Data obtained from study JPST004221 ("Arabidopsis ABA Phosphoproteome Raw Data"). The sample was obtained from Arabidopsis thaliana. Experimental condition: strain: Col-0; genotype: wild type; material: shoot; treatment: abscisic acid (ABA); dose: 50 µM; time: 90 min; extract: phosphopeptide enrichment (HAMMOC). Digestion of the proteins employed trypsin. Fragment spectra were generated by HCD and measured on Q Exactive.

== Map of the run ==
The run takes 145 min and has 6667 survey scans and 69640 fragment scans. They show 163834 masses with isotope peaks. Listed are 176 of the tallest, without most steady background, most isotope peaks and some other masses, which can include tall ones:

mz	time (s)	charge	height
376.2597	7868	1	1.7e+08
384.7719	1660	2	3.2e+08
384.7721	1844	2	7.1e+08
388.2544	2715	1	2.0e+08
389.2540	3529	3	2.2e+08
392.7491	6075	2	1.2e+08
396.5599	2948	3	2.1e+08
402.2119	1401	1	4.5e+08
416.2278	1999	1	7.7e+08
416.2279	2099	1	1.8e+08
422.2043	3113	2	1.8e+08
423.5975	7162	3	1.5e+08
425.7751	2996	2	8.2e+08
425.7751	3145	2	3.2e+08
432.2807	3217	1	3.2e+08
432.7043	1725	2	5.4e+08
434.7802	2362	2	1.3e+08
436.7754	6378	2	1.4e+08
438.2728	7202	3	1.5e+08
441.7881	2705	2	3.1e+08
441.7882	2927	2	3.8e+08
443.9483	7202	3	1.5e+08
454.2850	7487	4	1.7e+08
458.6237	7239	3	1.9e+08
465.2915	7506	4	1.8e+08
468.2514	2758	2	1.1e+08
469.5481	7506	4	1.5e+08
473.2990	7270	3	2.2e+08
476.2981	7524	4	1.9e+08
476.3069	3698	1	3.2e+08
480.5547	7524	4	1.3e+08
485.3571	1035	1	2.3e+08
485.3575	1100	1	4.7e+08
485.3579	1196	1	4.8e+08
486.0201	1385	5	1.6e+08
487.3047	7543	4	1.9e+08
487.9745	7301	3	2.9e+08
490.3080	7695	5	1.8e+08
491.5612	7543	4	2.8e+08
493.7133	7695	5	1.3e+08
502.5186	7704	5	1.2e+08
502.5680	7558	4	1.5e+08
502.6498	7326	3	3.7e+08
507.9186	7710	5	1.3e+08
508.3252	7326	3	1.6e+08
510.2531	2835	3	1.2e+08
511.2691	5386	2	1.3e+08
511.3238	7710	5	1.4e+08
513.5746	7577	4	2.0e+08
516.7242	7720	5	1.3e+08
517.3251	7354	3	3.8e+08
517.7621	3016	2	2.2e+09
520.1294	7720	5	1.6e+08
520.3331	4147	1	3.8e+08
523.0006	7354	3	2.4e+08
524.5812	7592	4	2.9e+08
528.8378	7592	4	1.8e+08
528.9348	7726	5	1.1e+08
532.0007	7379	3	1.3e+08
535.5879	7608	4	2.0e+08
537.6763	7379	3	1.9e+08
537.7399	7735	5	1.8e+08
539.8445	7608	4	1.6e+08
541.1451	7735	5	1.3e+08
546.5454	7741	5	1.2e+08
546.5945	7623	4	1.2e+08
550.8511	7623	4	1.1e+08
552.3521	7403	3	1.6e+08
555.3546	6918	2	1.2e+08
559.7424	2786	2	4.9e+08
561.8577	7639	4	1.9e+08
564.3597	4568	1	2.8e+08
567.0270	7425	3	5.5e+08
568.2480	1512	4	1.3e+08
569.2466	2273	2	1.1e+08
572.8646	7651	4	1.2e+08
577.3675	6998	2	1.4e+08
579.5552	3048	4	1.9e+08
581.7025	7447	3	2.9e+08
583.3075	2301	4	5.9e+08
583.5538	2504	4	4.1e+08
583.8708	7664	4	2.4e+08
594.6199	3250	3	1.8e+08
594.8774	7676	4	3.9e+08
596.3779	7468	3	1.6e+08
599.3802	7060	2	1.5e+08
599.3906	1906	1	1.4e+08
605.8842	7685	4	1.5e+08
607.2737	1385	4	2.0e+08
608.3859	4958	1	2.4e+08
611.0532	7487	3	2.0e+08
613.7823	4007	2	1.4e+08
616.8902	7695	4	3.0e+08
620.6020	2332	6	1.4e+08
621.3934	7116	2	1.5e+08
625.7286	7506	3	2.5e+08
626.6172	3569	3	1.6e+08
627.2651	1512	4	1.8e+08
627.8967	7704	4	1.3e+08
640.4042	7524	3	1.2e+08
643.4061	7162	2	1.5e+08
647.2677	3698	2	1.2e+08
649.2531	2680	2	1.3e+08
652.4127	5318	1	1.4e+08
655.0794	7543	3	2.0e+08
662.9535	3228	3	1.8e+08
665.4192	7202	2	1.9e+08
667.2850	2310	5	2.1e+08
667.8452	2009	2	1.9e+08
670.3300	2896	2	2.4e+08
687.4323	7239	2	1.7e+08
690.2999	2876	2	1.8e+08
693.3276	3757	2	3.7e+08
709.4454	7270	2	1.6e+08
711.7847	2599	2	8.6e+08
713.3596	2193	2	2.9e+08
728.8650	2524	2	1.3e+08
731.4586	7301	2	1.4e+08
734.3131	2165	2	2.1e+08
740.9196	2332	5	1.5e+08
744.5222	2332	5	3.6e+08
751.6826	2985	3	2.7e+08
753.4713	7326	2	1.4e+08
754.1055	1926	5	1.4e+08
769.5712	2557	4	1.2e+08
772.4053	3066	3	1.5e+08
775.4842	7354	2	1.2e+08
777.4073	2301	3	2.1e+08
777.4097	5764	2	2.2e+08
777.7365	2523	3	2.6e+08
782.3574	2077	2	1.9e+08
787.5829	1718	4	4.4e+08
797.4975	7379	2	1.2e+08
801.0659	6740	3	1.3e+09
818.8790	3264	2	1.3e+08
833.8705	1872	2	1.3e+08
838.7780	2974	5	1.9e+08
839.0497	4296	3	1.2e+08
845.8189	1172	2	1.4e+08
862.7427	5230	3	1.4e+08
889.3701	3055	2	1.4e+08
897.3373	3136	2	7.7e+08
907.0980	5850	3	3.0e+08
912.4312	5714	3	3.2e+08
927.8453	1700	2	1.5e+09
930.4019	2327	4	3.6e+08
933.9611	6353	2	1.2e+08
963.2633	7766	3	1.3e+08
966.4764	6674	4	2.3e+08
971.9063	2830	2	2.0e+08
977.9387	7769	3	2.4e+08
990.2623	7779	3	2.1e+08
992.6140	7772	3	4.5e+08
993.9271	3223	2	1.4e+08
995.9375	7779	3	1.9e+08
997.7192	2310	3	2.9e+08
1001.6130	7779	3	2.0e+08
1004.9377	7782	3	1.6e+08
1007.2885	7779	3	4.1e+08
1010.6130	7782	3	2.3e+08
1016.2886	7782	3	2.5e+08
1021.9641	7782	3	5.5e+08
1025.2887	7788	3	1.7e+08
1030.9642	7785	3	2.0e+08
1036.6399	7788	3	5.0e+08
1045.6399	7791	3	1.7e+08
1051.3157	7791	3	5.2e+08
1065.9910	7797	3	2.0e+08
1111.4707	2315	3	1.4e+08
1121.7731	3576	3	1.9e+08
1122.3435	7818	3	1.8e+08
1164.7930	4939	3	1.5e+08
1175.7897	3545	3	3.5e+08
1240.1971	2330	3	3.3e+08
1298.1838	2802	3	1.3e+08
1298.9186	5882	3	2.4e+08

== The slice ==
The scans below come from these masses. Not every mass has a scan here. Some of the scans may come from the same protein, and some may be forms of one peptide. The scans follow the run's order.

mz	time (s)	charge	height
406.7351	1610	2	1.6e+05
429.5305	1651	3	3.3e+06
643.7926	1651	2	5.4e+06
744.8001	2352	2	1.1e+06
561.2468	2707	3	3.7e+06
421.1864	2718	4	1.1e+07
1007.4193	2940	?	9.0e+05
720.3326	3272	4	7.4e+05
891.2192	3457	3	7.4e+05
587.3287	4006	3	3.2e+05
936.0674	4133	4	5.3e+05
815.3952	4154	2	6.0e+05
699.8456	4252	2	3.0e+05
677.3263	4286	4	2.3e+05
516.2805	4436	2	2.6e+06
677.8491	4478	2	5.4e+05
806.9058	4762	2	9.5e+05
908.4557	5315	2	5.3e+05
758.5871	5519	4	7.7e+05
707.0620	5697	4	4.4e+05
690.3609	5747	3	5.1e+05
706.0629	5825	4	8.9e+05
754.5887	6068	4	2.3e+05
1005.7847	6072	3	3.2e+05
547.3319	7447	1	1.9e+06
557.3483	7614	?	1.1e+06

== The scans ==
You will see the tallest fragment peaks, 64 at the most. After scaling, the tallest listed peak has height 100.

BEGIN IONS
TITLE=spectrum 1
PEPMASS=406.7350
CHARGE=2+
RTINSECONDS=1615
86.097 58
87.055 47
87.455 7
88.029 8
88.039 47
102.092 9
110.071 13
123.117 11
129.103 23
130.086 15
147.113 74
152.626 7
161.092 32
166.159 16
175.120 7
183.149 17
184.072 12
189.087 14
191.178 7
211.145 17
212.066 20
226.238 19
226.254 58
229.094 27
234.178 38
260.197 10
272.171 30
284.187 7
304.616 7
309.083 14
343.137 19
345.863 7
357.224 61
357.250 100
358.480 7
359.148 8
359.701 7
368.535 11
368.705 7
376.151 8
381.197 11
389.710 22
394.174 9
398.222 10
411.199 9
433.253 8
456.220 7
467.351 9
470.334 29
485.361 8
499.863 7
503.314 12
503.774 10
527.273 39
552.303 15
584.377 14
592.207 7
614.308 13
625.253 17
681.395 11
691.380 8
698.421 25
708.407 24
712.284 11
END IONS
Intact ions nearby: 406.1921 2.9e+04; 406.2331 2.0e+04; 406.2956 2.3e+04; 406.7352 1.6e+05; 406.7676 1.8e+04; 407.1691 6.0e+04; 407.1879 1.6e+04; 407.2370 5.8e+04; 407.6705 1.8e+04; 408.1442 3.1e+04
Sequences that fit: {"NNNIPIK": 0.99}
Protein: Uncharacterized protein At5g44000 (At5g44000, Q67XY1)
Fragment matches: 147.113 [y1]; 260.197 [y2]; 357.250 [y3]; 470.334 [y4]; 584.377 [y5]; 698.421 [y6]; 229.094 [b2]; 343.137 [b3]; 456.220 [b4]; 129.103 [y1-H2O]; 130.086 [y1-NH3]; 681.395 [y6-NH3]; 212.066 [b2-NH3]; 87.055 [a1]; 398.222 [p-NH3++]; 86.097 [immonium L/I]

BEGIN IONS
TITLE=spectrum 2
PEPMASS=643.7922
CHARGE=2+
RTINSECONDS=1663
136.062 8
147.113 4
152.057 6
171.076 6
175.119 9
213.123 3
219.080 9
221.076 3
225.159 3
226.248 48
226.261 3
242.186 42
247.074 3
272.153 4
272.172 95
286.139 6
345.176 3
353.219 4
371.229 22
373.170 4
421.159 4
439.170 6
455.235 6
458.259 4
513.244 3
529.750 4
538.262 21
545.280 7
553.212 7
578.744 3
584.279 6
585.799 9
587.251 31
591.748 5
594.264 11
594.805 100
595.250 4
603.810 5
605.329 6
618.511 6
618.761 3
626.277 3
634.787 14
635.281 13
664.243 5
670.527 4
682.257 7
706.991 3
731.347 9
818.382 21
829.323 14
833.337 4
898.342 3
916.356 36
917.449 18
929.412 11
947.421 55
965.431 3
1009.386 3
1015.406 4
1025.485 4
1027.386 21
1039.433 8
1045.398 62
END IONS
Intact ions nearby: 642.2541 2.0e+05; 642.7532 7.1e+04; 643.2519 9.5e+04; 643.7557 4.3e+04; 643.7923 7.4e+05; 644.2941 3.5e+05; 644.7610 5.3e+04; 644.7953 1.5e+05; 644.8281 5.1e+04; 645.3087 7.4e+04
Sequences that fit: {"LKESFENS[+79.9663]PR": 0.99}
Protein: Arginine-aspartate-rich RNA binding protein-like (LUC7RL, P94088)
Fragment matches: 175.119 [y1]; 272.172 [y2]; 439.170 [y3]; 553.212 [y4]; 682.257 [y5]; 829.323 [y6]; 916.356 [y7]; 1045.398 [y8]; 587.251 [y9++]; 242.186 [b2]; 371.229 [b3]; 458.259 [b4]; 605.329 [b5]; 1015.406 [b8]; 421.159 [y3-H2O]; 455.235 [y4-H3PO4]; 584.279 [y5-H3PO4]; 664.243 [y5-H2O]; 731.347 [y6-H3PO4]; 818.382 [y7-H3PO4]; 898.342 [y7-H2O]; 947.421 [y8-H3PO4]; 1027.386 [y8-H2O]; 538.262 [y9-H3PO4++]; 225.159 [b2-NH3]; 353.219 [b3-H2O]; 594.805 [p-H3PO4++]; 634.787 [p-H2O++]; 635.281 [p-NH3++]; 345.176 [KES internal]

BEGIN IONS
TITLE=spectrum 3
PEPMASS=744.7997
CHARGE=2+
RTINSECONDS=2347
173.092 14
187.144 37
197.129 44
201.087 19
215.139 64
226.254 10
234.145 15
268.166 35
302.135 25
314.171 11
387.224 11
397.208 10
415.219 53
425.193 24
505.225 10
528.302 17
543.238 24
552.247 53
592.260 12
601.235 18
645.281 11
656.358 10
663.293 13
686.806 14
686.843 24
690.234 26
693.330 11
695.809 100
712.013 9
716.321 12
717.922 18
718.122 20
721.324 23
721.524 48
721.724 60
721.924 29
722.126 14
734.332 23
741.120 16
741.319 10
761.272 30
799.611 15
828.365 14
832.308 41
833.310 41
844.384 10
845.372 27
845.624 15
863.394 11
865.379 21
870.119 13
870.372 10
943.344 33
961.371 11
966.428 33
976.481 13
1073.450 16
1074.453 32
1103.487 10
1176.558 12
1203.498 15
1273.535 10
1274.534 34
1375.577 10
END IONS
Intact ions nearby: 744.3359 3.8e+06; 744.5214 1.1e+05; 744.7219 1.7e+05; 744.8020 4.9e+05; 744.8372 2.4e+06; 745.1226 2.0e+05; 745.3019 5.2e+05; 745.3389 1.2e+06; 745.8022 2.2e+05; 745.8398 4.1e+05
Sequences that fit: {"TWHTGDFS[+79.9663]AGSSR": 0.55, "TWHTGDFSAGS[+79.9663]SR": 0.25, "TWHTGDFSAGSS[+79.9663]R": 0.15, "TWHT[+79.9663]GDFSAGSSR": 0.05}
Localization is not certain.
Protein: Protein kinase domain-containing protein (At5g50860, A0A654G9U8)
Fragment matches (top candidate): 601.235 [y11++]; 425.193 [b3]; 845.372 [b7]; 693.330 [y7-H3PO4]; 865.379 [y9-H3PO4]; 966.428 [y10-H3PO4]; 1103.487 [y11-H3PO4]; 552.247 [y11-H3PO4++]; 645.281 [y12-H3PO4++]; 695.809 [p-H3PO4++]

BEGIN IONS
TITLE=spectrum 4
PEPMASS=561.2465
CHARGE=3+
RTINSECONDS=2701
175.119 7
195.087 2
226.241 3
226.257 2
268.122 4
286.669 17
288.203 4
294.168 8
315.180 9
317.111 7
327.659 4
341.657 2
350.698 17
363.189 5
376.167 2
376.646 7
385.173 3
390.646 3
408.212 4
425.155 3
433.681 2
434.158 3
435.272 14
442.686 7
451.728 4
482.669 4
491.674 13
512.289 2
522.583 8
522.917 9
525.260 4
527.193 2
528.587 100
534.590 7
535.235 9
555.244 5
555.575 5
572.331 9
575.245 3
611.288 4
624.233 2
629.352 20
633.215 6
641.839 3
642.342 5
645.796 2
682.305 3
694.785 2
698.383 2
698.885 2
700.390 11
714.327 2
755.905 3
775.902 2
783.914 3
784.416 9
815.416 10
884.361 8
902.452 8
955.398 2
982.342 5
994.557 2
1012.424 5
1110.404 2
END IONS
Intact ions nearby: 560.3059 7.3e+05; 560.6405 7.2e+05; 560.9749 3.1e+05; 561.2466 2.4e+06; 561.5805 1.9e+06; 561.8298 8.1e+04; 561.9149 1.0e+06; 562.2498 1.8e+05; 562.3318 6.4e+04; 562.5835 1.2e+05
Sequences that fit: {"RHS[+79.9663]GDFSDAGHFLR": 0.99}
Protein: FCS-Like Zinc finger 6 (FLZ6, Q9SGZ8)
Fragment matches: 175.119 [y1]; 288.203 [y2]; 435.272 [y3]; 572.331 [y4]; 286.669 [y4++]; 629.352 [y5]; 315.180 [y5++]; 700.390 [y6]; 350.698 [y6++]; 815.416 [y7]; 408.212 [y7++]; 902.452 [y8]; 451.728 [y8++]; 525.260 [y9++]; 611.288 [y11++]; 694.785 [y12++]; 294.168 [b2]; 633.215 [b5]; 317.111 [b5++]; 390.646 [b6++]; 434.158 [b7++]; 982.342 [b8]; 491.674 [b8++]; 527.193 [b9++]; 1110.404 [b10]; 624.233 [b11++]; 645.796 [y12-H3PO4++]; 714.327 [y13-H3PO4++]; 363.189 [b3-H3PO4]; 535.235 [b5-H3PO4]; 268.122 [b5-H3PO4++]; 682.305 [b6-H3PO4]; 341.657 [b6-H3PO4++]; 385.173 [b7-H3PO4++]; 425.155 [b7-H2O++]; 884.361 [b8-H3PO4]; 442.686 [b8-H3PO4++]; 482.669 [b8-H2O++]; 955.398 [b9-H3PO4]; 1012.424 [b10-H3PO4]; 575.245 [b11-H3PO4++]; 528.587 [p-H3PO4+++]; 555.244 [p-H2O+++]; 555.575 [p-NH3+++]; 195.087 [GH internal]

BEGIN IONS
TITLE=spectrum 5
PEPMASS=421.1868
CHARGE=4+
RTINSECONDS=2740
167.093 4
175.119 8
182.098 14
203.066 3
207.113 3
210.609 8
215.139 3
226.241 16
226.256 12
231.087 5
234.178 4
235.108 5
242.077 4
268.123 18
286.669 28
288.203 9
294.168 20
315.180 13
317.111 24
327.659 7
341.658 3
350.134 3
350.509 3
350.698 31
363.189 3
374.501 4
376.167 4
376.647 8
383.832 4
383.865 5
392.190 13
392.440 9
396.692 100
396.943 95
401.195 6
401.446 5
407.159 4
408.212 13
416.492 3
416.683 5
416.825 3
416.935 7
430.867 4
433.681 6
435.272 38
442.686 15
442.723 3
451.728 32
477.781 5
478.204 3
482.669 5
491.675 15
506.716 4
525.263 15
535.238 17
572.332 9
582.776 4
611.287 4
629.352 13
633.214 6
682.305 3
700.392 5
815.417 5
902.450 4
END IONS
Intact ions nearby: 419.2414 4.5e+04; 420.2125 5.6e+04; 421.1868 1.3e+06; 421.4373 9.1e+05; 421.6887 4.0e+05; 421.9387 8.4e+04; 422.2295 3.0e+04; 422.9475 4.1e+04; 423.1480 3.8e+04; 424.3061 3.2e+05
The same neutral mass as scan 4, at another charge. The peaks in common include scan 4's y6, y6++, y7, y7++, y8, y8++, y9++ and y11++.
Sequences that fit: {"RHS[+79.9663]GDFSDAGHFLR": 0.99}
Protein: FCS-Like Zinc finger 6 (FLZ6, Q9SGZ8)
Fragment matches: 175.119 [y1]; 288.203 [y2]; 435.272 [y3]; 572.332 [y4]; 286.669 [y4++]; 629.352 [y5]; 315.180 [y5++]; 700.392 [y6]; 350.698 [y6++]; 815.417 [y7]; 408.212 [y7++]; 902.450 [y8]; 451.728 [y8++]; 525.263 [y9++]; 350.509 [y9+++]; 582.776 [y10++]; 611.287 [y11++]; 294.168 [b2]; 231.087 [b3++]; 633.214 [b5]; 317.111 [b5++]; 491.675 [b8++]; 416.492 [b11+++]; 442.723 [y8-H2O++]; 363.189 [b3-H3PO4]; 182.098 [b3-H3PO4++]; 210.609 [b4-H3PO4++]; 535.238 [b5-H3PO4]; 268.123 [b5-H3PO4++]; 682.305 [b6-H3PO4]; 341.658 [b6-H3PO4++]; 442.686 [b8-H3PO4++]; 482.669 [b8-H2O++]; 478.204 [b9-H3PO4++]; 506.716 [b10-H3PO4++]; 396.692 [p-H3PO4++++]; 416.683 [p-H2O++++]; 416.935 [p-NH3++++]; 203.066 [SD internal]; 207.113 [FS-CO internal]; 235.108 [FS internal]; 350.134 [DFS internal]; 407.159 [GDFS internal]; 396.943 [p-H3PO4++++ 13C]; 416.825 [b11+++ 13C]

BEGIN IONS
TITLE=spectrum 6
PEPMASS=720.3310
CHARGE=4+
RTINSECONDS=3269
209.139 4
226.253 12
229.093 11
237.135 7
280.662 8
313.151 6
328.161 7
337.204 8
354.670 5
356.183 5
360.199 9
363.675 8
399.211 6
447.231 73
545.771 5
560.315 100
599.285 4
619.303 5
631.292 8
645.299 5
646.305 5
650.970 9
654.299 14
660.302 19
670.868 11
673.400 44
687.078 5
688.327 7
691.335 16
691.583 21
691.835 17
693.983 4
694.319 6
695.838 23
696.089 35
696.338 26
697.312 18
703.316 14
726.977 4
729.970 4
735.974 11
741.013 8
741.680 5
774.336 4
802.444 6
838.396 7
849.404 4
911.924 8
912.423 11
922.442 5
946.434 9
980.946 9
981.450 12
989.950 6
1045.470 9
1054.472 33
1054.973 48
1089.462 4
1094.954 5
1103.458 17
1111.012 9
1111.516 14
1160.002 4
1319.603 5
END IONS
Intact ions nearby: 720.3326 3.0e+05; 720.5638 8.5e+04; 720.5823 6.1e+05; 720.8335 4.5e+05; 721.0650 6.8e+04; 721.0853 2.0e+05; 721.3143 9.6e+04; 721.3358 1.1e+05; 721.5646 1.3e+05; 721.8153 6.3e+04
Sequences that fit: {"HVHHNTVQDNHPTTGFS[+79.9663]SEILSNAR": 0.65, "HVHHNTVQDNHPTTGFSS[+79.9663]EILSNAR": 0.25}
Localization is not certain.
Protein: ATP:AMP phosphotransferase (AT9943_LOCUS22941, A0A7G2FIH1)
Fragment matches (top candidate): 360.199 [y3]; 447.231 [y4]; 560.315 [y5]; 280.662 [y5++]; 673.400 [y6]; 337.204 [y6++]; 802.444 [y7]; 237.135 [b2]; 313.151 [b5++]; 363.675 [b6++]; 1319.603 [b11]; 660.302 [b11++]; 838.396 [b15++]; 911.924 [b16++]; 1103.458 [b19++]; 735.974 [b19+++]; 1160.002 [b20++]; 356.183 [b3-H2O]; 354.670 [b6-H2O++]; 946.434 [b17-H3PO4++]; 989.950 [b18-H3PO4++]; 1054.472 [b19-H3PO4++]; 1094.954 [b19-NH3++]; 1111.012 [b20-H3PO4++]; 209.139 [a2]; 695.838 [p-H3PO4++++]; 696.089 [p-H3PO4++++ 13C]; 696.338 [p-H3PO4++++ 13C2]; 912.423 [b16++ 13C]; 1054.973 [b19-H3PO4++ 13C]; 1111.516 [b20-H3PO4++ 13C]

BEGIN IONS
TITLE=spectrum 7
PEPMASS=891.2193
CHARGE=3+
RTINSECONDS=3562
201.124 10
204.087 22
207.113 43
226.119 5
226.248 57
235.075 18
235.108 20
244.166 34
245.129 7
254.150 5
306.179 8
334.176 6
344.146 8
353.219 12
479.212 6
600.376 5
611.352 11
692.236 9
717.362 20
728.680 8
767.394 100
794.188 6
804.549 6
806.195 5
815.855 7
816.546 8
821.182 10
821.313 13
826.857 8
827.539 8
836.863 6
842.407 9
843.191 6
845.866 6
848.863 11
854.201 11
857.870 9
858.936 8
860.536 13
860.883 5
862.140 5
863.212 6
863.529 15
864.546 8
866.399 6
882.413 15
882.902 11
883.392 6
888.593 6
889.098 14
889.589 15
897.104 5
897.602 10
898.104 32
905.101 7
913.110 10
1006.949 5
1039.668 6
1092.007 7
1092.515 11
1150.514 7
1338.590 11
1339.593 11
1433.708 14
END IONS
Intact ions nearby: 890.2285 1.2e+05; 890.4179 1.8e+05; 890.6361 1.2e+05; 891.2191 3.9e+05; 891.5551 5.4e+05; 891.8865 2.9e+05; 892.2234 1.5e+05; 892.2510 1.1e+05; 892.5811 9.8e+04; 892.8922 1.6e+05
Sequences that fit: no confident match

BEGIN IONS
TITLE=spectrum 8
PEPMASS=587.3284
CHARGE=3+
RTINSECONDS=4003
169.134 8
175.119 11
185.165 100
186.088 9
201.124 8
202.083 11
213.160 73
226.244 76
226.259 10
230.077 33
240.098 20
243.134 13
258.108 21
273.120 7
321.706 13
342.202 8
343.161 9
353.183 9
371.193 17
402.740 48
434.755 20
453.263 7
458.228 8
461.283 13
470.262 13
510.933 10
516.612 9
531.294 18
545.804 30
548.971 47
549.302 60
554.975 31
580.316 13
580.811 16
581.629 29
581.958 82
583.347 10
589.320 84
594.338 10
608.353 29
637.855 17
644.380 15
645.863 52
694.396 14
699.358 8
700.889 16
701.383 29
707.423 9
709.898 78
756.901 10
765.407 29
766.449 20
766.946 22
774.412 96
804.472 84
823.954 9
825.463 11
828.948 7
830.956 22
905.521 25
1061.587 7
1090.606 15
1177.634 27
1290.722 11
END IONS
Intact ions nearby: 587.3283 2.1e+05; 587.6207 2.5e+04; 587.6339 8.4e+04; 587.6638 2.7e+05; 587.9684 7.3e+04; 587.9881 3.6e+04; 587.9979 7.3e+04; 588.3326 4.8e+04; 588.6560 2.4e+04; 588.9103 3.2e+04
Sequences that fit: {"VLEQLSGQTPVFSKAR": 0.99}
Protein: Large ribosomal subunit protein uL5z (RPL11A, P42795) (or a close relative)
Fragment matches: 175.119 [y1]; 461.283 [y4]; 608.353 [y5]; 707.423 [y6]; 804.472 [y7]; 402.740 [y7++]; 905.521 [y8]; 453.263 [y8++]; 1090.606 [y10]; 545.804 [y10++]; 1177.634 [y11]; 589.320 [y11++]; 1290.722 [y12]; 645.863 [y12++]; 709.898 [y13++]; 774.412 [y14++]; 516.612 [y14+++]; 830.956 [y15++]; 213.160 [b2]; 342.202 [b3]; 470.262 [b4]; 583.347 [b5]; 580.316 [y11-H2O++]; 580.811 [y11-NH3++]; 700.889 [y13-H2O++]; 701.383 [y13-NH3++]; 765.407 [y14-H2O++]; 185.165 [a2]; 186.088 [GQ internal]; 201.124 [LS internal]; 240.098 [EQ-H2O internal]; 243.134 [LE internal]; 258.108 [EQ internal]; 273.120 [SGQ internal]; 353.183 [LEQ-H2O internal]; 371.193 [LEQ internal]; 458.228 [EQLS internal]

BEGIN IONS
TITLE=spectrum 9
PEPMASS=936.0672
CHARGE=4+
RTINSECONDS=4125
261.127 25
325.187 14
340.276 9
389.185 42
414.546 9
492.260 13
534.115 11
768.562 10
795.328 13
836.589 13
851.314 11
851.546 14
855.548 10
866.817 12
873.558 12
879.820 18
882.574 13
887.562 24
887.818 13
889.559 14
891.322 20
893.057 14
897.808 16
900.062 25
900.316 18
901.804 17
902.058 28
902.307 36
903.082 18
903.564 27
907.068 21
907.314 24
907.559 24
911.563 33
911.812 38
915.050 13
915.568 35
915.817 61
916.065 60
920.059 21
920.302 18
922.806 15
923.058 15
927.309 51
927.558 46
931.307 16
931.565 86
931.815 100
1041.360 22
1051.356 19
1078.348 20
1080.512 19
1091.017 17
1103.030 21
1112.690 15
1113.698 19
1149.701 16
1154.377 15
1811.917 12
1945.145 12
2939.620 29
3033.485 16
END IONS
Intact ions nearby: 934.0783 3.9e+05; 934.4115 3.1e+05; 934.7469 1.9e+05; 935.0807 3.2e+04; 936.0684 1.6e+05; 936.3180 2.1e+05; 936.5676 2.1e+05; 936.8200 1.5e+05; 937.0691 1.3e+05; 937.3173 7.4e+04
Sequences that fit: unidentified

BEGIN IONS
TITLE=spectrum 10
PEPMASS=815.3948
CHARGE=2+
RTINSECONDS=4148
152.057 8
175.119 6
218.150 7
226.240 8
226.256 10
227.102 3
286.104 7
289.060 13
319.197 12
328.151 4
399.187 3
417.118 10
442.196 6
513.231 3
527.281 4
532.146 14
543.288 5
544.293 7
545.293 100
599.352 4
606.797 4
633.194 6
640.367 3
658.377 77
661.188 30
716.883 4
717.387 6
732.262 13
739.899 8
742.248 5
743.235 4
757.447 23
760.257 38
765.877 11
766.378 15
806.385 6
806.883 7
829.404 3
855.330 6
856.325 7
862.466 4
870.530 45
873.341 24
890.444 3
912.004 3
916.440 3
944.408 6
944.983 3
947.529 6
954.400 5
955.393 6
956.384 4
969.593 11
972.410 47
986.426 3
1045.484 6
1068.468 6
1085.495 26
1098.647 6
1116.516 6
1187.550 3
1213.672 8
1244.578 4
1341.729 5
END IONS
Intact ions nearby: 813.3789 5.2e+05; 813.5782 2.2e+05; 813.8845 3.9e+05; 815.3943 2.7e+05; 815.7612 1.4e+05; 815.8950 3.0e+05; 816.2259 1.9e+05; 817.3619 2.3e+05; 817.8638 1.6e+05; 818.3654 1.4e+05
Sequences that fit: {"C[+47.9847]HQDEVLVLPETAK": 0.90}
Protein: Gamma-glutamyl peptidase 1 (GGP1, Q9M0A7)
Fragment matches: 218.150 [y2]; 319.197 [y3]; 545.293 [y5]; 658.377 [y6]; 757.447 [y7]; 870.530 [y8]; 969.593 [y9]; 1098.647 [y10]; 1213.672 [y11]; 1341.729 [y12]; 739.899 [y13++]; 289.060 [b2]; 417.118 [b3]; 532.146 [b4]; 661.188 [b5]; 760.257 [b6]; 873.341 [b7]; 972.410 [b8]; 1085.495 [b9]; 527.281 [y5-H2O]; 640.367 [y6-H2O]; 742.248 [b6-H2O]; 743.235 [b6-NH3]; 855.330 [b7-H2O]; 954.400 [b8-H2O]; 1068.468 [b9-NH3]; 633.194 [a5]; 732.262 [a6]; 944.408 [a8]; 806.385 [p-H2O++]; 806.883 [p-NH3++]; 227.102 [PE internal]; 328.151 [PET internal]; 399.187 [PETA internal]

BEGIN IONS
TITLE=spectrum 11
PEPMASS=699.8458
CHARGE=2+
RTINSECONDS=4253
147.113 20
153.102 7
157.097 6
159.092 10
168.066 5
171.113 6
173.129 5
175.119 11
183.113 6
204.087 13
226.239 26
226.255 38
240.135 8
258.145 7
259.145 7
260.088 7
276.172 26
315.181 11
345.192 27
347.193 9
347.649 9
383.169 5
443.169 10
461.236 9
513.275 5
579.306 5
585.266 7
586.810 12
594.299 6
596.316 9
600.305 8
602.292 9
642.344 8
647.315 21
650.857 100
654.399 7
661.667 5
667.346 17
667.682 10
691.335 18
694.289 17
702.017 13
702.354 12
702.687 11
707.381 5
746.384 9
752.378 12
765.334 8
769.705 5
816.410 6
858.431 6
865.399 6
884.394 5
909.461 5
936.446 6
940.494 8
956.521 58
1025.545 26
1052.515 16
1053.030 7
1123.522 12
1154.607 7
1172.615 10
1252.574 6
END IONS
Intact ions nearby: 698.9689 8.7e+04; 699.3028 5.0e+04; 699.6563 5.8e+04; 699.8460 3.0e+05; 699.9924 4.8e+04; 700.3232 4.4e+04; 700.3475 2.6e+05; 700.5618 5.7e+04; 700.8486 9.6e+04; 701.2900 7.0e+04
Sequences that fit: {"KFS[+79.9663]PIVWNAEK": 0.99}
Protein: ATP:AMP phosphotransferase (AT9943_LOCUS22941, A0A7G2FIH1)
Fragment matches: 147.113 [y1]; 347.193 [y3]; 461.236 [y4]; 647.315 [y5]; 746.384 [y6]; 956.521 [y8]; 276.172 [b2]; 443.169 [b3]; 752.378 [b6]; 1252.574 [b10]; 258.145 [y2-H2O]; 1172.615 [y10-H3PO4]; 586.810 [y10-H3PO4++]; 259.145 [b2-NH3]; 345.192 [b3-H3PO4]; 654.399 [b6-H3PO4]; 1154.607 [b10-H3PO4]; 650.857 [p-H3PO4++]; 691.335 [p-NH3++]; 159.092 [immonium W]

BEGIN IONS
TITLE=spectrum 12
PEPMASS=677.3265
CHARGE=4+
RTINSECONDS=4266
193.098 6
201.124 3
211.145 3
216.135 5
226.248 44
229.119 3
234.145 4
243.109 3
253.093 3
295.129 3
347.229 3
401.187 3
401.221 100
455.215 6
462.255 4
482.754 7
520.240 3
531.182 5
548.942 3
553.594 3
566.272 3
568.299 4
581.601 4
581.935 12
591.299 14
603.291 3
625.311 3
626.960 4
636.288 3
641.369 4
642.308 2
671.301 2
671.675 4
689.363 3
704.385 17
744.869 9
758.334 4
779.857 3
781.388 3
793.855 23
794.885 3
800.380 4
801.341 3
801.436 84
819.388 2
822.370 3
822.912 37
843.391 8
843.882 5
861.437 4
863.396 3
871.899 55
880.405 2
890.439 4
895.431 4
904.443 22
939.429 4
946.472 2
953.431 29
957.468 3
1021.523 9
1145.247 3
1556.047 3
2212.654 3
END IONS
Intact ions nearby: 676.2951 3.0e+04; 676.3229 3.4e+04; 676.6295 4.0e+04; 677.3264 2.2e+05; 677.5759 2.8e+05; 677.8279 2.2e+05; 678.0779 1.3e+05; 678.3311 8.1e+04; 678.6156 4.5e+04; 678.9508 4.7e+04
Sequences that fit: {"SKS[+79.9663]EKFPPPHQDGAVGYPLEDLSK": 0.85, "S[+79.9663]KSEKFPPPHQDGAVGYPLEDLSK": 0.10}
Localization is not certain.
Protein: Protein kinase domain-containing protein (At5g50860, A0A654G9U8)
Fragment matches (top candidate): 234.145 [y2]; 347.229 [y3]; 462.255 [y4]; 591.299 [y5]; 704.385 [y6]; 801.436 [y7]; 401.221 [y7++]; 482.754 [y8++]; 1021.523 [y9]; 216.135 [b2]; 758.334 [b13++]; 793.855 [b14++]; 843.391 [b15++]; 871.899 [b16++]; 581.601 [b16+++]; 953.431 [b17++]; 689.363 [b6-H3PO4]; 744.869 [b14-H3PO4++]; 822.912 [b16-H3PO4++]; 904.443 [b17-H3PO4++]; 201.124 [LS internal]; 211.145 [PL internal]; 229.119 [DL internal]; 455.215 [PLED internal]; 568.299 [PLEDL internal]

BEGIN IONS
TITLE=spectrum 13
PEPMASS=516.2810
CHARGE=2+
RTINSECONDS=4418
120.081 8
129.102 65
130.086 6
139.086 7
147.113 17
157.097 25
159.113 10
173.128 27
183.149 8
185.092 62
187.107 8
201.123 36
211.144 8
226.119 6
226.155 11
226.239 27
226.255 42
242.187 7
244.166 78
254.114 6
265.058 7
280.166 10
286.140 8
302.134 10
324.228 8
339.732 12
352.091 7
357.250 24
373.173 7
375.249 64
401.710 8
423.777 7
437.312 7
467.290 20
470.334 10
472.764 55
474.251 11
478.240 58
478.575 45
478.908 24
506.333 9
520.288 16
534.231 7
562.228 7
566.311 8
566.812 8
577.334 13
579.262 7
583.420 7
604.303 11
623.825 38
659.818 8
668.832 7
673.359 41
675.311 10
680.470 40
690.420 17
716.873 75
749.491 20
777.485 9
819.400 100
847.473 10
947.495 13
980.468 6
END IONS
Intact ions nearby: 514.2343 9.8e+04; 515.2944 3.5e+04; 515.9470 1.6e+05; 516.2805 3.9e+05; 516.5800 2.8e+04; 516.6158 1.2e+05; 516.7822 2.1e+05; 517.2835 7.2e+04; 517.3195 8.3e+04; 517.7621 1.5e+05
Sequences that fit: {"SPS[+79.9663]PLLLPK": 0.99}
Protein: Proteasome subunit beta type-1 (PBF1, P42742)
Fragment matches: 147.113 [y1]; 244.166 [y2]; 357.250 [y3]; 470.334 [y4]; 583.420 [y5]; 680.470 [y6]; 847.473 [y7]; 472.764 [y8++]; 185.092 [b2]; 352.091 [b3]; 562.228 [b5]; 675.311 [b6]; 129.102 [y1-H2O]; 130.086 [y1-NH3]; 226.155 [y2-H2O]; 749.491 [y7-H3PO4]; 375.249 [y7-H3PO4++]; 423.777 [y8-H3PO4++]; 254.114 [b3-H3PO4]; 577.334 [b6-H3PO4]; 690.420 [b7-H3PO4]; 157.097 [a2]; 534.231 [a5]; 467.290 [p-H3PO4++]; 324.228 [PLL internal]; 437.312 [PLLL internal]

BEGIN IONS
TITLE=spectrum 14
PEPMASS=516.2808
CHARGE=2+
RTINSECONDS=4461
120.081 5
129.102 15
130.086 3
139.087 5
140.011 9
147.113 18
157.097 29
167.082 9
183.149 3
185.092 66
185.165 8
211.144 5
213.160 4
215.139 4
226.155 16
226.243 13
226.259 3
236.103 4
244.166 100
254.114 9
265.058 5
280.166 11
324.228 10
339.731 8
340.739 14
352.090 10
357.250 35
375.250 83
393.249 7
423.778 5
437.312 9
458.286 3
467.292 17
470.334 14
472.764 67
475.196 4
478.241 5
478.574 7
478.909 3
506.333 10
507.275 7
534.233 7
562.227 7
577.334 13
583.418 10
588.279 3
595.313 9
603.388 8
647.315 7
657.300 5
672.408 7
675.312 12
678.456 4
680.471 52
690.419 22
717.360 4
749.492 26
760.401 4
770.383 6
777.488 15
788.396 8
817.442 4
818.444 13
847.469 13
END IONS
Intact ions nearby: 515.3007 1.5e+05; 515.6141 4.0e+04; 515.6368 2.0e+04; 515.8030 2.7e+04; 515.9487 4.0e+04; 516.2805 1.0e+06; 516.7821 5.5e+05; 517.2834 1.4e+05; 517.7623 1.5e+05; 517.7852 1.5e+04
Same precursor as scan 13. The peaks in common include scan 13's y1, y2, y3, y4, y5, y6, y7 and y8++.
Sequences that fit: {"SPS[+79.9663]PLLLPK": 0.99}
Protein: Proteasome subunit beta type-1 (PBF1, P42742)
Fragment matches: 147.113 [y1]; 244.166 [y2]; 357.250 [y3]; 470.334 [y4]; 583.418 [y5]; 680.471 [y6]; 340.739 [y6++]; 847.469 [y7]; 472.764 [y8++]; 185.092 [b2]; 352.090 [b3]; 562.227 [b5]; 675.312 [b6]; 788.396 [b7]; 129.102 [y1-H2O]; 130.086 [y1-NH3]; 226.155 [y2-H2O]; 749.492 [y7-H3PO4]; 375.250 [y7-H3PO4++]; 423.778 [y8-H3PO4++]; 167.082 [b2-H2O]; 254.114 [b3-H3PO4]; 577.334 [b6-H3PO4]; 657.300 [b6-H2O]; 690.419 [b7-H3PO4]; 770.383 [b7-H2O]; 157.097 [a2]; 534.233 [a5]; 647.315 [a6]; 760.401 [a7]; 467.292 [p-H3PO4++]; 507.275 [p-H2O++]; 183.149 [PL-CO internal]; 211.144 [PL internal]; 265.058 [PS[+79.9663] internal]; 324.228 [PLL internal]; 437.312 [PLLL internal]; 475.196 [PS[+79.9663]PL internal]; 588.279 [PS[+79.9663]PLL internal]

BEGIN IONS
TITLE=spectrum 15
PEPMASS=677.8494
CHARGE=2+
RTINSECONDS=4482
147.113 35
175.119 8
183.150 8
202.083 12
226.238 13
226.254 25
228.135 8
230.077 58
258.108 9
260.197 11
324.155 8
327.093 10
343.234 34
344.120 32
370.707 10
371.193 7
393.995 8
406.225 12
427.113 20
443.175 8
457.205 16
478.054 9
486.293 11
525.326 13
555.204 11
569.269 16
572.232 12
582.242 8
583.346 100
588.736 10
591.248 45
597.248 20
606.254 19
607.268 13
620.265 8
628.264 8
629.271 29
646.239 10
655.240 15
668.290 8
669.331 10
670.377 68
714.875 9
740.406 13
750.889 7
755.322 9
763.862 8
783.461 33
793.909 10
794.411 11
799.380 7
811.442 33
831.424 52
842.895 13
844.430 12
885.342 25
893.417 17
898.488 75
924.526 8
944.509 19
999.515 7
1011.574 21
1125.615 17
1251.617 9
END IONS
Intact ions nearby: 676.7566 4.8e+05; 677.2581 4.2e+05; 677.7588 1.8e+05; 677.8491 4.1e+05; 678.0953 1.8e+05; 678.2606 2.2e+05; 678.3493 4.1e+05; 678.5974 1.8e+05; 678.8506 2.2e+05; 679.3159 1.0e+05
Sequences that fit: {"NDNLDLSPPELK": 0.99}
Protein: Uncharacterized protein At5g44000 (At5g44000, Q67XY1)
Fragment matches: 147.113 [y1]; 260.197 [y2]; 486.293 [y4]; 583.346 [y5]; 670.377 [y6]; 783.461 [y7]; 898.488 [y8]; 1011.574 [y9]; 1125.615 [y10]; 230.077 [b2]; 344.120 [b3]; 457.205 [b4]; 572.232 [b5]; 327.093 [b3-NH3]; 555.204 [b5-NH3]; 668.290 [b6-NH3]; 755.322 [b7-NH3]; 202.083 [a2]; 669.331 [p-NH3++]; 228.135 [NL internal]; 324.155 [PPE internal]

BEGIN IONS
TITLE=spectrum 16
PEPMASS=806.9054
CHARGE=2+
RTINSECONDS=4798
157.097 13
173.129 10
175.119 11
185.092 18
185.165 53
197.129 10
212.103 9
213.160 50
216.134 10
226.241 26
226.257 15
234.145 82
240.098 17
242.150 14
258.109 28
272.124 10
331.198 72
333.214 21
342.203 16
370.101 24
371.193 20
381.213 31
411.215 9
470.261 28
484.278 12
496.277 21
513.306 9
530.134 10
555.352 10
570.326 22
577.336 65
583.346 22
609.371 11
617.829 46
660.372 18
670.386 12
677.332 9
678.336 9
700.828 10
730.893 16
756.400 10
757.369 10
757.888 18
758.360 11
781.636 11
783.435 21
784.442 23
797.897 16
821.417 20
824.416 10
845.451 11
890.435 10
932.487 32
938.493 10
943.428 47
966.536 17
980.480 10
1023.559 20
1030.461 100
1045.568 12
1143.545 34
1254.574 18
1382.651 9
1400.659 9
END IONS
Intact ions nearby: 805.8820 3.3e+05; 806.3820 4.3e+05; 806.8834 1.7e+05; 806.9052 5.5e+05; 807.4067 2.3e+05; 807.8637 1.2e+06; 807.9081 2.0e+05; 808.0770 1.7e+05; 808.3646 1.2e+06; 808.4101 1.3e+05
Compared with scan 8, this peptide measures about 147.17 Da lighter. Shared peaks include that scan's b2, b3, b4 and b5. Shifted by that mass, divided by the ion's charge: that scan's y10 to 943.428 (y8 here), y11 to 1030.461 (y9 here), y12 to 1143.545 (y10 here), y14++ to 700.828 (y12++ here), y15++ to 757.369 (y13++ here).
Sequences that fit: {"VLEQLSGQT[+79.9663]PVFSK": 0.99}
Protein: Large ribosomal subunit protein uL5z (RPL11A, P42795) (or a close relative)
Fragment matches: 234.145 [y2]; 381.213 [y3]; 577.336 [y5]; 943.428 [y8]; 1030.461 [y9]; 1143.545 [y10]; 1400.659 [y12]; 700.828 [y12++]; 757.369 [y13++]; 213.160 [b2]; 342.203 [b3]; 470.261 [b4]; 583.346 [b5]; 216.134 [y2-H2O]; 660.372 [y6-H3PO4]; 845.451 [y8-H3PO4]; 932.487 [y9-H3PO4]; 1045.568 [y10-H3PO4]; 1254.574 [y11-NH3]; 938.493 [b9-H3PO4]; 185.165 [a2]; 555.352 [a5]; 797.897 [p-H2O++]; 197.129 [PV internal]; 240.098 [EQ-H2O internal]; 242.150 [QL internal]; 258.109 [EQ internal]; 371.193 [LEQ internal]; 484.278 [LEQL internal]

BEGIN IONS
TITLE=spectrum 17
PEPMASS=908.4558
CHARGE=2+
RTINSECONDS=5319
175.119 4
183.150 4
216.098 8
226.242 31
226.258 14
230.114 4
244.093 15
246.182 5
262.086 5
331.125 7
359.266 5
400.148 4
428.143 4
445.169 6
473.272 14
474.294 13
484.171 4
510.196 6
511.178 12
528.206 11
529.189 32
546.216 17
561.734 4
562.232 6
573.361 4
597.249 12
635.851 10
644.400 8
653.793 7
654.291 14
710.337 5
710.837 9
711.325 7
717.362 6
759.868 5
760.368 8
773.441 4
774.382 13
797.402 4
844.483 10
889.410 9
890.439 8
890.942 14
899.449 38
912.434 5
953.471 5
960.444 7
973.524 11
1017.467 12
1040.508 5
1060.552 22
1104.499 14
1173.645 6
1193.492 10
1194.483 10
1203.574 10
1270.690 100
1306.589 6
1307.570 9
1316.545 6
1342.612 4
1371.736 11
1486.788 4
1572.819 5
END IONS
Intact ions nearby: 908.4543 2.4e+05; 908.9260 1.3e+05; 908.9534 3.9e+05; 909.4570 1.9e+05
Sequences that fit: {"QDSNTPLSEAEAVDLVK": 0.99}
Protein: Proteasome subunit beta type-1 (PBF1, P42742)
Fragment matches: 246.182 [y2]; 359.266 [y3]; 474.294 [y4]; 573.361 [y5]; 644.400 [y6]; 773.441 [y7]; 844.483 [y8]; 973.524 [y9]; 1060.552 [y10]; 1173.645 [y11]; 1270.690 [y12]; 635.851 [y12++]; 1371.736 [y13]; 1572.819 [y15]; 244.093 [b2]; 331.125 [b3]; 445.169 [b4]; 546.216 [b5]; 1342.612 [b13]; 428.143 [b4-NH3]; 528.206 [b5-H2O]; 529.189 [b5-NH3]; 216.098 [a2]; 899.449 [p-H2O++]

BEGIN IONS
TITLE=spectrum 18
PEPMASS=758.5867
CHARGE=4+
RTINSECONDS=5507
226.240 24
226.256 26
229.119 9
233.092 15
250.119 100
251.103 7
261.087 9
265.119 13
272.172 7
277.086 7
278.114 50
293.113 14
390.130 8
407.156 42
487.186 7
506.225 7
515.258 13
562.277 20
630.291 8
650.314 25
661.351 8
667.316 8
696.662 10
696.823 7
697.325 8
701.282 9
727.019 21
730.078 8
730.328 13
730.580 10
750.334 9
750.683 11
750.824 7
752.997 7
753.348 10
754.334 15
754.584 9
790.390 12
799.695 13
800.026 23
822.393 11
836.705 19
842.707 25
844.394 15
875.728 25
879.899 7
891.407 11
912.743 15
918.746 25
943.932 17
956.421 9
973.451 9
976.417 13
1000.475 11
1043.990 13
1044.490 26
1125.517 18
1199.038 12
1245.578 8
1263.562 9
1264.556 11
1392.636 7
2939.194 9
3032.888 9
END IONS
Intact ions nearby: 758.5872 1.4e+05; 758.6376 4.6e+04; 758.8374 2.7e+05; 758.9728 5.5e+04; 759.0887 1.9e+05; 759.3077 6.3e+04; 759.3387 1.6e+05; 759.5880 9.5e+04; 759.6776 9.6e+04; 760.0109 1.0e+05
Sequences that fit: {"NYEVEM[+15.9949]YSIEDHLFC[+57.0215]IQGHPEYNK": 0.99}
Protein: Gamma-glutamyl peptidase 1 (GGP1, Q9M0A7)
Fragment matches: 650.314 [y5]; 844.394 [y7]; 1245.578 [y10]; 1392.636 [y11]; 696.823 [y11++]; 943.932 [y15++]; 1000.475 [y16++]; 667.316 [y16+++]; 1043.990 [y17++]; 1125.517 [y18++]; 750.683 [y18+++]; 1199.038 [y19++]; 799.695 [y19+++]; 1263.562 [y20++]; 842.707 [y20+++]; 875.728 [y21+++]; 918.746 [y22+++]; 730.078 [y23++++]; 278.114 [b2]; 407.156 [b3]; 506.225 [b4]; 261.087 [b2-NH3]; 390.130 [b3-NH3]; 250.119 [a2]; 754.334 [p-NH3++++]; 229.119 [EV internal]; 233.092 [YS-H2O internal]; 251.103 [YS internal]; 265.119 [YE-CO internal]; 277.086 [EM[+15.9949] internal]; 293.113 [YE internal]; 697.325 [y11++ 13C]; 730.328 [y23++++ 13C]; 730.580 [y23++++ 13C2]; 754.584 [p-NH3++++ 13C]; 800.026 [y19+++ 13C]; 1044.490 [y17++ 13C]

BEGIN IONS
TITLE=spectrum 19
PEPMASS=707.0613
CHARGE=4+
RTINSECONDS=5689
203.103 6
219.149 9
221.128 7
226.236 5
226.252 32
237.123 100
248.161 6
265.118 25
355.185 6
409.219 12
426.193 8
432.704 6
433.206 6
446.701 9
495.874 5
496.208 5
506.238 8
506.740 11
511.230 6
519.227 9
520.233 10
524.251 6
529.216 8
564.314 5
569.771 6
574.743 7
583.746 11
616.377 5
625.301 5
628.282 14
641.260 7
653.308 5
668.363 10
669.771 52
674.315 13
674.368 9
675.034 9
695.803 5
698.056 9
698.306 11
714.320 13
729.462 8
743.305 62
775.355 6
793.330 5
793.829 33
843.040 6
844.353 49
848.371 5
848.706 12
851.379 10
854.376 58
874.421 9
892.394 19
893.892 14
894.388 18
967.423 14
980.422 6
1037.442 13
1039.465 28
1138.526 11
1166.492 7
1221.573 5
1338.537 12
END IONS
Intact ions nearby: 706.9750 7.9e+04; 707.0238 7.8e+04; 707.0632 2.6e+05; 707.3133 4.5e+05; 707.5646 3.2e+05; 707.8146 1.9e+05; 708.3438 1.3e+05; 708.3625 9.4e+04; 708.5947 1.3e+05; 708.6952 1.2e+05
Sequences that fit: {"TYGGYHNVFVTTFGDEGEHW[+3.9949]DSFR": 0.90}
Protein: Gamma-glutamyl peptidase 1 (GGP1, Q9M0A7)
Fragment matches: 409.219 [y3]; 524.251 [y4]; 714.320 [y5]; 851.379 [y6]; 426.193 [y6++]; 980.422 [y7]; 1037.442 [y8]; 519.227 [y8++]; 1166.492 [y9]; 583.746 [y9++]; 641.260 [y10++]; 1338.537 [y11]; 669.771 [y11++]; 743.305 [y12++]; 495.874 [y12+++]; 793.829 [y13++]; 844.353 [y14++]; 893.892 [y15++]; 967.423 [y16++]; 854.376 [y22+++]; 265.118 [b2]; 793.330 [b7]; 892.394 [b8]; 446.701 [b8++]; 1039.465 [b9]; 520.233 [b9++]; 1138.526 [b10]; 569.771 [b10++]; 506.238 [y4-H2O]; 574.743 [y9-H2O++]; 511.230 [b9-H2O++]; 1221.573 [b11-H2O]; 237.123 [a2]; 203.103 [TT internal]; 496.208 [y12+++ 13C]; 894.388 [y15++ 13C]

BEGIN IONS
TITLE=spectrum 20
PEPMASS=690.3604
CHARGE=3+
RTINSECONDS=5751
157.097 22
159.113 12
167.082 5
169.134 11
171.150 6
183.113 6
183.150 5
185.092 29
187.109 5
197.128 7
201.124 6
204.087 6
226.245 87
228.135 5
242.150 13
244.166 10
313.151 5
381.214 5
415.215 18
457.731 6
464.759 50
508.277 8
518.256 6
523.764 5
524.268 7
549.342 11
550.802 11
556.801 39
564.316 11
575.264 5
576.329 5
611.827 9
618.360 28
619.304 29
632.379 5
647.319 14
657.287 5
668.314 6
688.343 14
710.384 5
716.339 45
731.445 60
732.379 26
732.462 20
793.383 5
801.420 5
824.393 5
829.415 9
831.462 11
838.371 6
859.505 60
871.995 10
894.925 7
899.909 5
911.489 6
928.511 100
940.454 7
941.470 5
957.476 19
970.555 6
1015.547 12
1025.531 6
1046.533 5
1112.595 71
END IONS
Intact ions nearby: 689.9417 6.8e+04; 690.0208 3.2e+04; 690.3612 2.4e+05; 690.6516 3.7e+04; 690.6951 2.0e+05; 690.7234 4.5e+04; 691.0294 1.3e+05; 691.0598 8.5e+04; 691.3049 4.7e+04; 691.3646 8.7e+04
Sequences that fit: {"LNT[+79.9663]PPLLQPSPVITNQEK": 0.99}
Protein: P-loop containing nucleoside triphosphate hydrolases superfamily protein (At2g01460, F4INB5)
Fragment matches: 518.256 [y4]; 619.304 [y5]; 831.462 [y7]; 928.511 [y8]; 464.759 [y8++]; 1015.547 [y9]; 508.277 [y9++]; 1112.595 [y10]; 556.801 [y10++]; 228.135 [b2]; 716.339 [b6]; 829.415 [b7]; 957.476 [b8]; 911.489 [y8-NH3]; 611.827 [y11-H2O++]; 618.360 [b6-H3PO4]; 731.445 [b7-H3PO4]; 859.505 [b8-H3PO4]; 940.454 [b8-NH3]; 688.343 [a6]; 157.097 [PS-CO internal]; 167.082 [PS-H2O internal]; 169.134 [PV-CO internal]; 185.092 [PS internal]; 197.128 [PV internal]; 242.150 [LQ internal]; 313.151 [QPS internal]; 381.214 [PSPV internal]; 549.342 [PPLLQ internal]

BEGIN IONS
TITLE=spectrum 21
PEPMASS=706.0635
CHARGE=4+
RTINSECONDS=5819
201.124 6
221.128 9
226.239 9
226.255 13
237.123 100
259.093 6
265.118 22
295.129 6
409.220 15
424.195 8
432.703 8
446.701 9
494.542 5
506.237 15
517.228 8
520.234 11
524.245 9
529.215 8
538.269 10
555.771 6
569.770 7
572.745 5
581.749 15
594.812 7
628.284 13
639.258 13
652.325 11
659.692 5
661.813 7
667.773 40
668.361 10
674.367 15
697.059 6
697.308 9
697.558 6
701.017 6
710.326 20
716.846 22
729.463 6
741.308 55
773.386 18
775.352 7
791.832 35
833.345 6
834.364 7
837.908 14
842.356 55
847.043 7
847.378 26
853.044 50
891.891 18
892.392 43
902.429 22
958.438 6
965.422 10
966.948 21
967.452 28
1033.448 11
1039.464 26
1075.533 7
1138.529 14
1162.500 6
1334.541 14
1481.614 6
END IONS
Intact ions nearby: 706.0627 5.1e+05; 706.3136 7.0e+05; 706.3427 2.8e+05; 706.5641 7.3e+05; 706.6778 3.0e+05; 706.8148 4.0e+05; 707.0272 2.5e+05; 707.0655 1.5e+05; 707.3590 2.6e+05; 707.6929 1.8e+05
Against scan 19, this peptide measures about 3.99 Da lighter. Recurring here: that scan's b8, b8++, b9, b9++, b10, b10++, y3 and y4. Moved by the same mass, divided by the ion's charge: scan 19's y5 to 710.326, y6 to 847.378, y6++ to 424.195, y8 to 1033.448, y8++ to 517.228.
Sequences that fit: {"TYGGYHNVFVTTFGDEGEHWDSFR": 0.99}
Protein: Gamma-glutamyl peptidase 1 (GGP1, Q9M0A7)
Fragment matches: 409.220 [y3]; 524.245 [y4]; 710.326 [y5]; 847.378 [y6]; 424.195 [y6++]; 1033.448 [y8]; 517.228 [y8++]; 1162.500 [y9]; 581.749 [y9++]; 639.258 [y10++]; 1334.541 [y11]; 667.773 [y11++]; 1481.614 [y12]; 741.308 [y12++]; 494.542 [y12+++]; 791.832 [y13++]; 842.356 [y14++]; 891.891 [y15++]; 965.422 [y16++]; 853.044 [y22+++]; 265.118 [b2]; 892.392 [b8]; 446.701 [b8++]; 1039.464 [b9]; 520.234 [b9++]; 1138.529 [b10]; 569.770 [b10++]; 506.237 [y4-H2O]; 572.745 [y9-H2O++]; 833.345 [y14-H2O++]; 661.813 [b12-H2O++]; 237.123 [a2]; 201.124 [VT internal]

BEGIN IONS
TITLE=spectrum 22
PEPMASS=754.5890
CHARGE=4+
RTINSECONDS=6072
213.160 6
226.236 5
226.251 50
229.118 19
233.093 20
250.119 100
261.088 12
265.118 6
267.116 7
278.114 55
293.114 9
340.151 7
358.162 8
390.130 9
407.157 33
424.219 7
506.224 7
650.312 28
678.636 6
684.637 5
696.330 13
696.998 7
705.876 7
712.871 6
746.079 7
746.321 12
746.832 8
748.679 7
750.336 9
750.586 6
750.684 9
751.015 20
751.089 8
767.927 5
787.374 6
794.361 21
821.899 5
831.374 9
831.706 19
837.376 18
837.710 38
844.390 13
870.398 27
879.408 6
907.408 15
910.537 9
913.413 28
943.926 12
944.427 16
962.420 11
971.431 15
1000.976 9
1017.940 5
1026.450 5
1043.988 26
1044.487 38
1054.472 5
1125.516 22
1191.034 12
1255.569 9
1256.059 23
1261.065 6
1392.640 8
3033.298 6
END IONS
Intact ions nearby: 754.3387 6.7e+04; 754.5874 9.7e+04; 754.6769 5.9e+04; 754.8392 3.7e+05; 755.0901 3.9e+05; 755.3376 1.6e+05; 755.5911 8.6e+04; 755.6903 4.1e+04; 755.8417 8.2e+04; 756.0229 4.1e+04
Compared with scan 18, the neutral mass is about 15.99 Da lighter. The peaks in common include that scan's b4, y5, y7, y11, y15++, y17++, y18++ and y18+++. Moved by the same mass, divided by the ion's charge: that scan's y19++ to 1191.034, y19+++ to 794.361, y20++ to 1255.569, y20+++ to 837.376, y21+++ to 870.398.
Sequences that fit: {"NYEVEMYSIEDHLFC[+57.0215]IQGHPEYNK": 0.99}
Protein: Gamma-glutamyl peptidase 1 (GGP1, Q9M0A7)
Fragment matches: 424.219 [y3]; 650.312 [y5]; 787.374 [y6]; 844.390 [y7]; 1392.640 [y11]; 821.899 [y13++]; 879.408 [y14++]; 943.926 [y15++]; 1043.988 [y17++]; 696.330 [y17+++]; 1125.516 [y18++]; 750.684 [y18+++]; 1191.034 [y19++]; 794.361 [y19+++]; 1255.569 [y20++]; 837.376 [y20+++]; 870.398 [y21+++]; 913.413 [y22+++]; 278.114 [b2]; 407.157 [b3]; 506.224 [b4]; 261.088 [b2-NH3]; 390.130 [b3-NH3]; 250.119 [a2]; 750.336 [p-NH3++++]; 229.118 [EV internal]; 265.118 [YE-CO internal]; 293.114 [YE internal]; 340.151 [EVE-H2O internal]; 358.162 [EVE internal]; 750.586 [p-NH3++++ 13C]; 751.015 [y18+++ 13C]; 837.710 [y20+++ 13C]; 944.427 [y15++ 13C]; 1044.487 [y17++ 13C]

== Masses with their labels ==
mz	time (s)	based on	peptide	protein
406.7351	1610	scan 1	NNNIPIK	Uncharacterized protein At5g44000 (Q67XY1)
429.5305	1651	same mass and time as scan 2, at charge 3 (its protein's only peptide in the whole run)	LKESFENS[+79.9663]PR	LUC7RL (rests on one peptide)
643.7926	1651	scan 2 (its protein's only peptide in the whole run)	LKESFENS[+79.9663]PR	LUC7RL (rests on one peptide)
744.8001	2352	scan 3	TWHTGDFS[+79.9663]AGSSR (site uncertain)	Protein kinase domain-containing protein (A0A654G9U8)
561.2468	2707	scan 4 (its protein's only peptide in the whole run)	RHS[+79.9663]GDFSDAGHFLR	FLZ6 (rests on one peptide)
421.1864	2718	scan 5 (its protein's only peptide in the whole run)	RHS[+79.9663]GDFSDAGHFLR	FLZ6 (rests on one peptide)
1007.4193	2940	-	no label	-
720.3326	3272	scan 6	HVHHNTVQDNHPTTGFS[+79.9663]SEILSNAR (site uncertain)	ATP:AMP phosphotransferase (A0A7G2FIH1)
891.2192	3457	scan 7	no label	-
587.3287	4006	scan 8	VLEQLSGQTPVFSKAR	RPL11A (or a close relative)
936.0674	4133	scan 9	no label	-
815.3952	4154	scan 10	C[+47.9847]HQDEVLVLPETAK	GGP1
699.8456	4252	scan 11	KFS[+79.9663]PIVWNAEK	ATP:AMP phosphotransferase (A0A7G2FIH1)
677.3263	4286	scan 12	SKS[+79.9663]EKFPPPHQDGAVGYPLEDLSK (site uncertain)	Protein kinase domain-containing protein (A0A654G9U8)
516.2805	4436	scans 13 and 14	SPS[+79.9663]PLLLPK	PBF1
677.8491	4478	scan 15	NDNLDLSPPELK	Uncharacterized protein At5g44000 (Q67XY1)
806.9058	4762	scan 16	VLEQLSGQT[+79.9663]PVFSK	RPL11A (or a close relative)
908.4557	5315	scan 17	QDSNTPLSEAEAVDLVK	PBF1
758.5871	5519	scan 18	NYEVEM[+15.9949]YSIEDHLFC[+57.0215]IQGHPEYNK	GGP1
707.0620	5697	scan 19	TYGGYHNVFVTTFGDEGEHW[+3.9949]DSFR	GGP1
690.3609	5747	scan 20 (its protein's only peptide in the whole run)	LNT[+79.9663]PPLLQPSPVITNQEK	P-loop containing nucleoside triphosphate hydrolases superfamily protein (F4INB5) (rests on one peptide)
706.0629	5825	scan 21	TYGGYHNVFVTTFGDEGEHWDSFR	GGP1
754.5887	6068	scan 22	NYEVEMYSIEDHLFC[+57.0215]IQGHPEYNK	GGP1
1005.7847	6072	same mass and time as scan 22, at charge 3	NYEVEMYSIEDHLFC[+57.0215]IQGHPEYNK	GGP1
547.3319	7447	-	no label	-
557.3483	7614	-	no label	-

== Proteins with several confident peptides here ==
- Scans 1 and 15: 2 peptides of Uncharacterized protein At5g44000 (At5g44000, Q67XY1). These scans cover residues 150-156 and 224-235 of its 399 residues.
- Scans 3 and 12: 2 peptides of Protein kinase domain-containing protein (At5g50860, A0A654G9U8). These scans cover residues 67-79 and 484-507 of its 580 residues.
- Scans 6 and 11: 2 peptides of ATP:AMP phosphotransferase (AT9943_LOCUS22941, A0A7G2FIH1). These scans cover residues 347-371 and 2074-2084 of its 2539 residues.
- Scans 8 and 16: 2 peptides of Large ribosomal subunit protein uL5z (RPL11A, P42795). These scans cover residues 38-53 of its 182 residues. Each could also come from a close relative.
- Scans 10, 18, 19, 21 and 22: 3 peptides of Gamma-glutamyl peptidase 1 (GGP1, Q9M0A7). These scans cover residues 22-45, 154-167 and 174-197 of its 250 residues.
- Scans 13, 14 and 17: 2 peptides of Proteasome subunit beta type-1 (PBF1, P42742). These scans cover residues 161-186 of its 223 residues.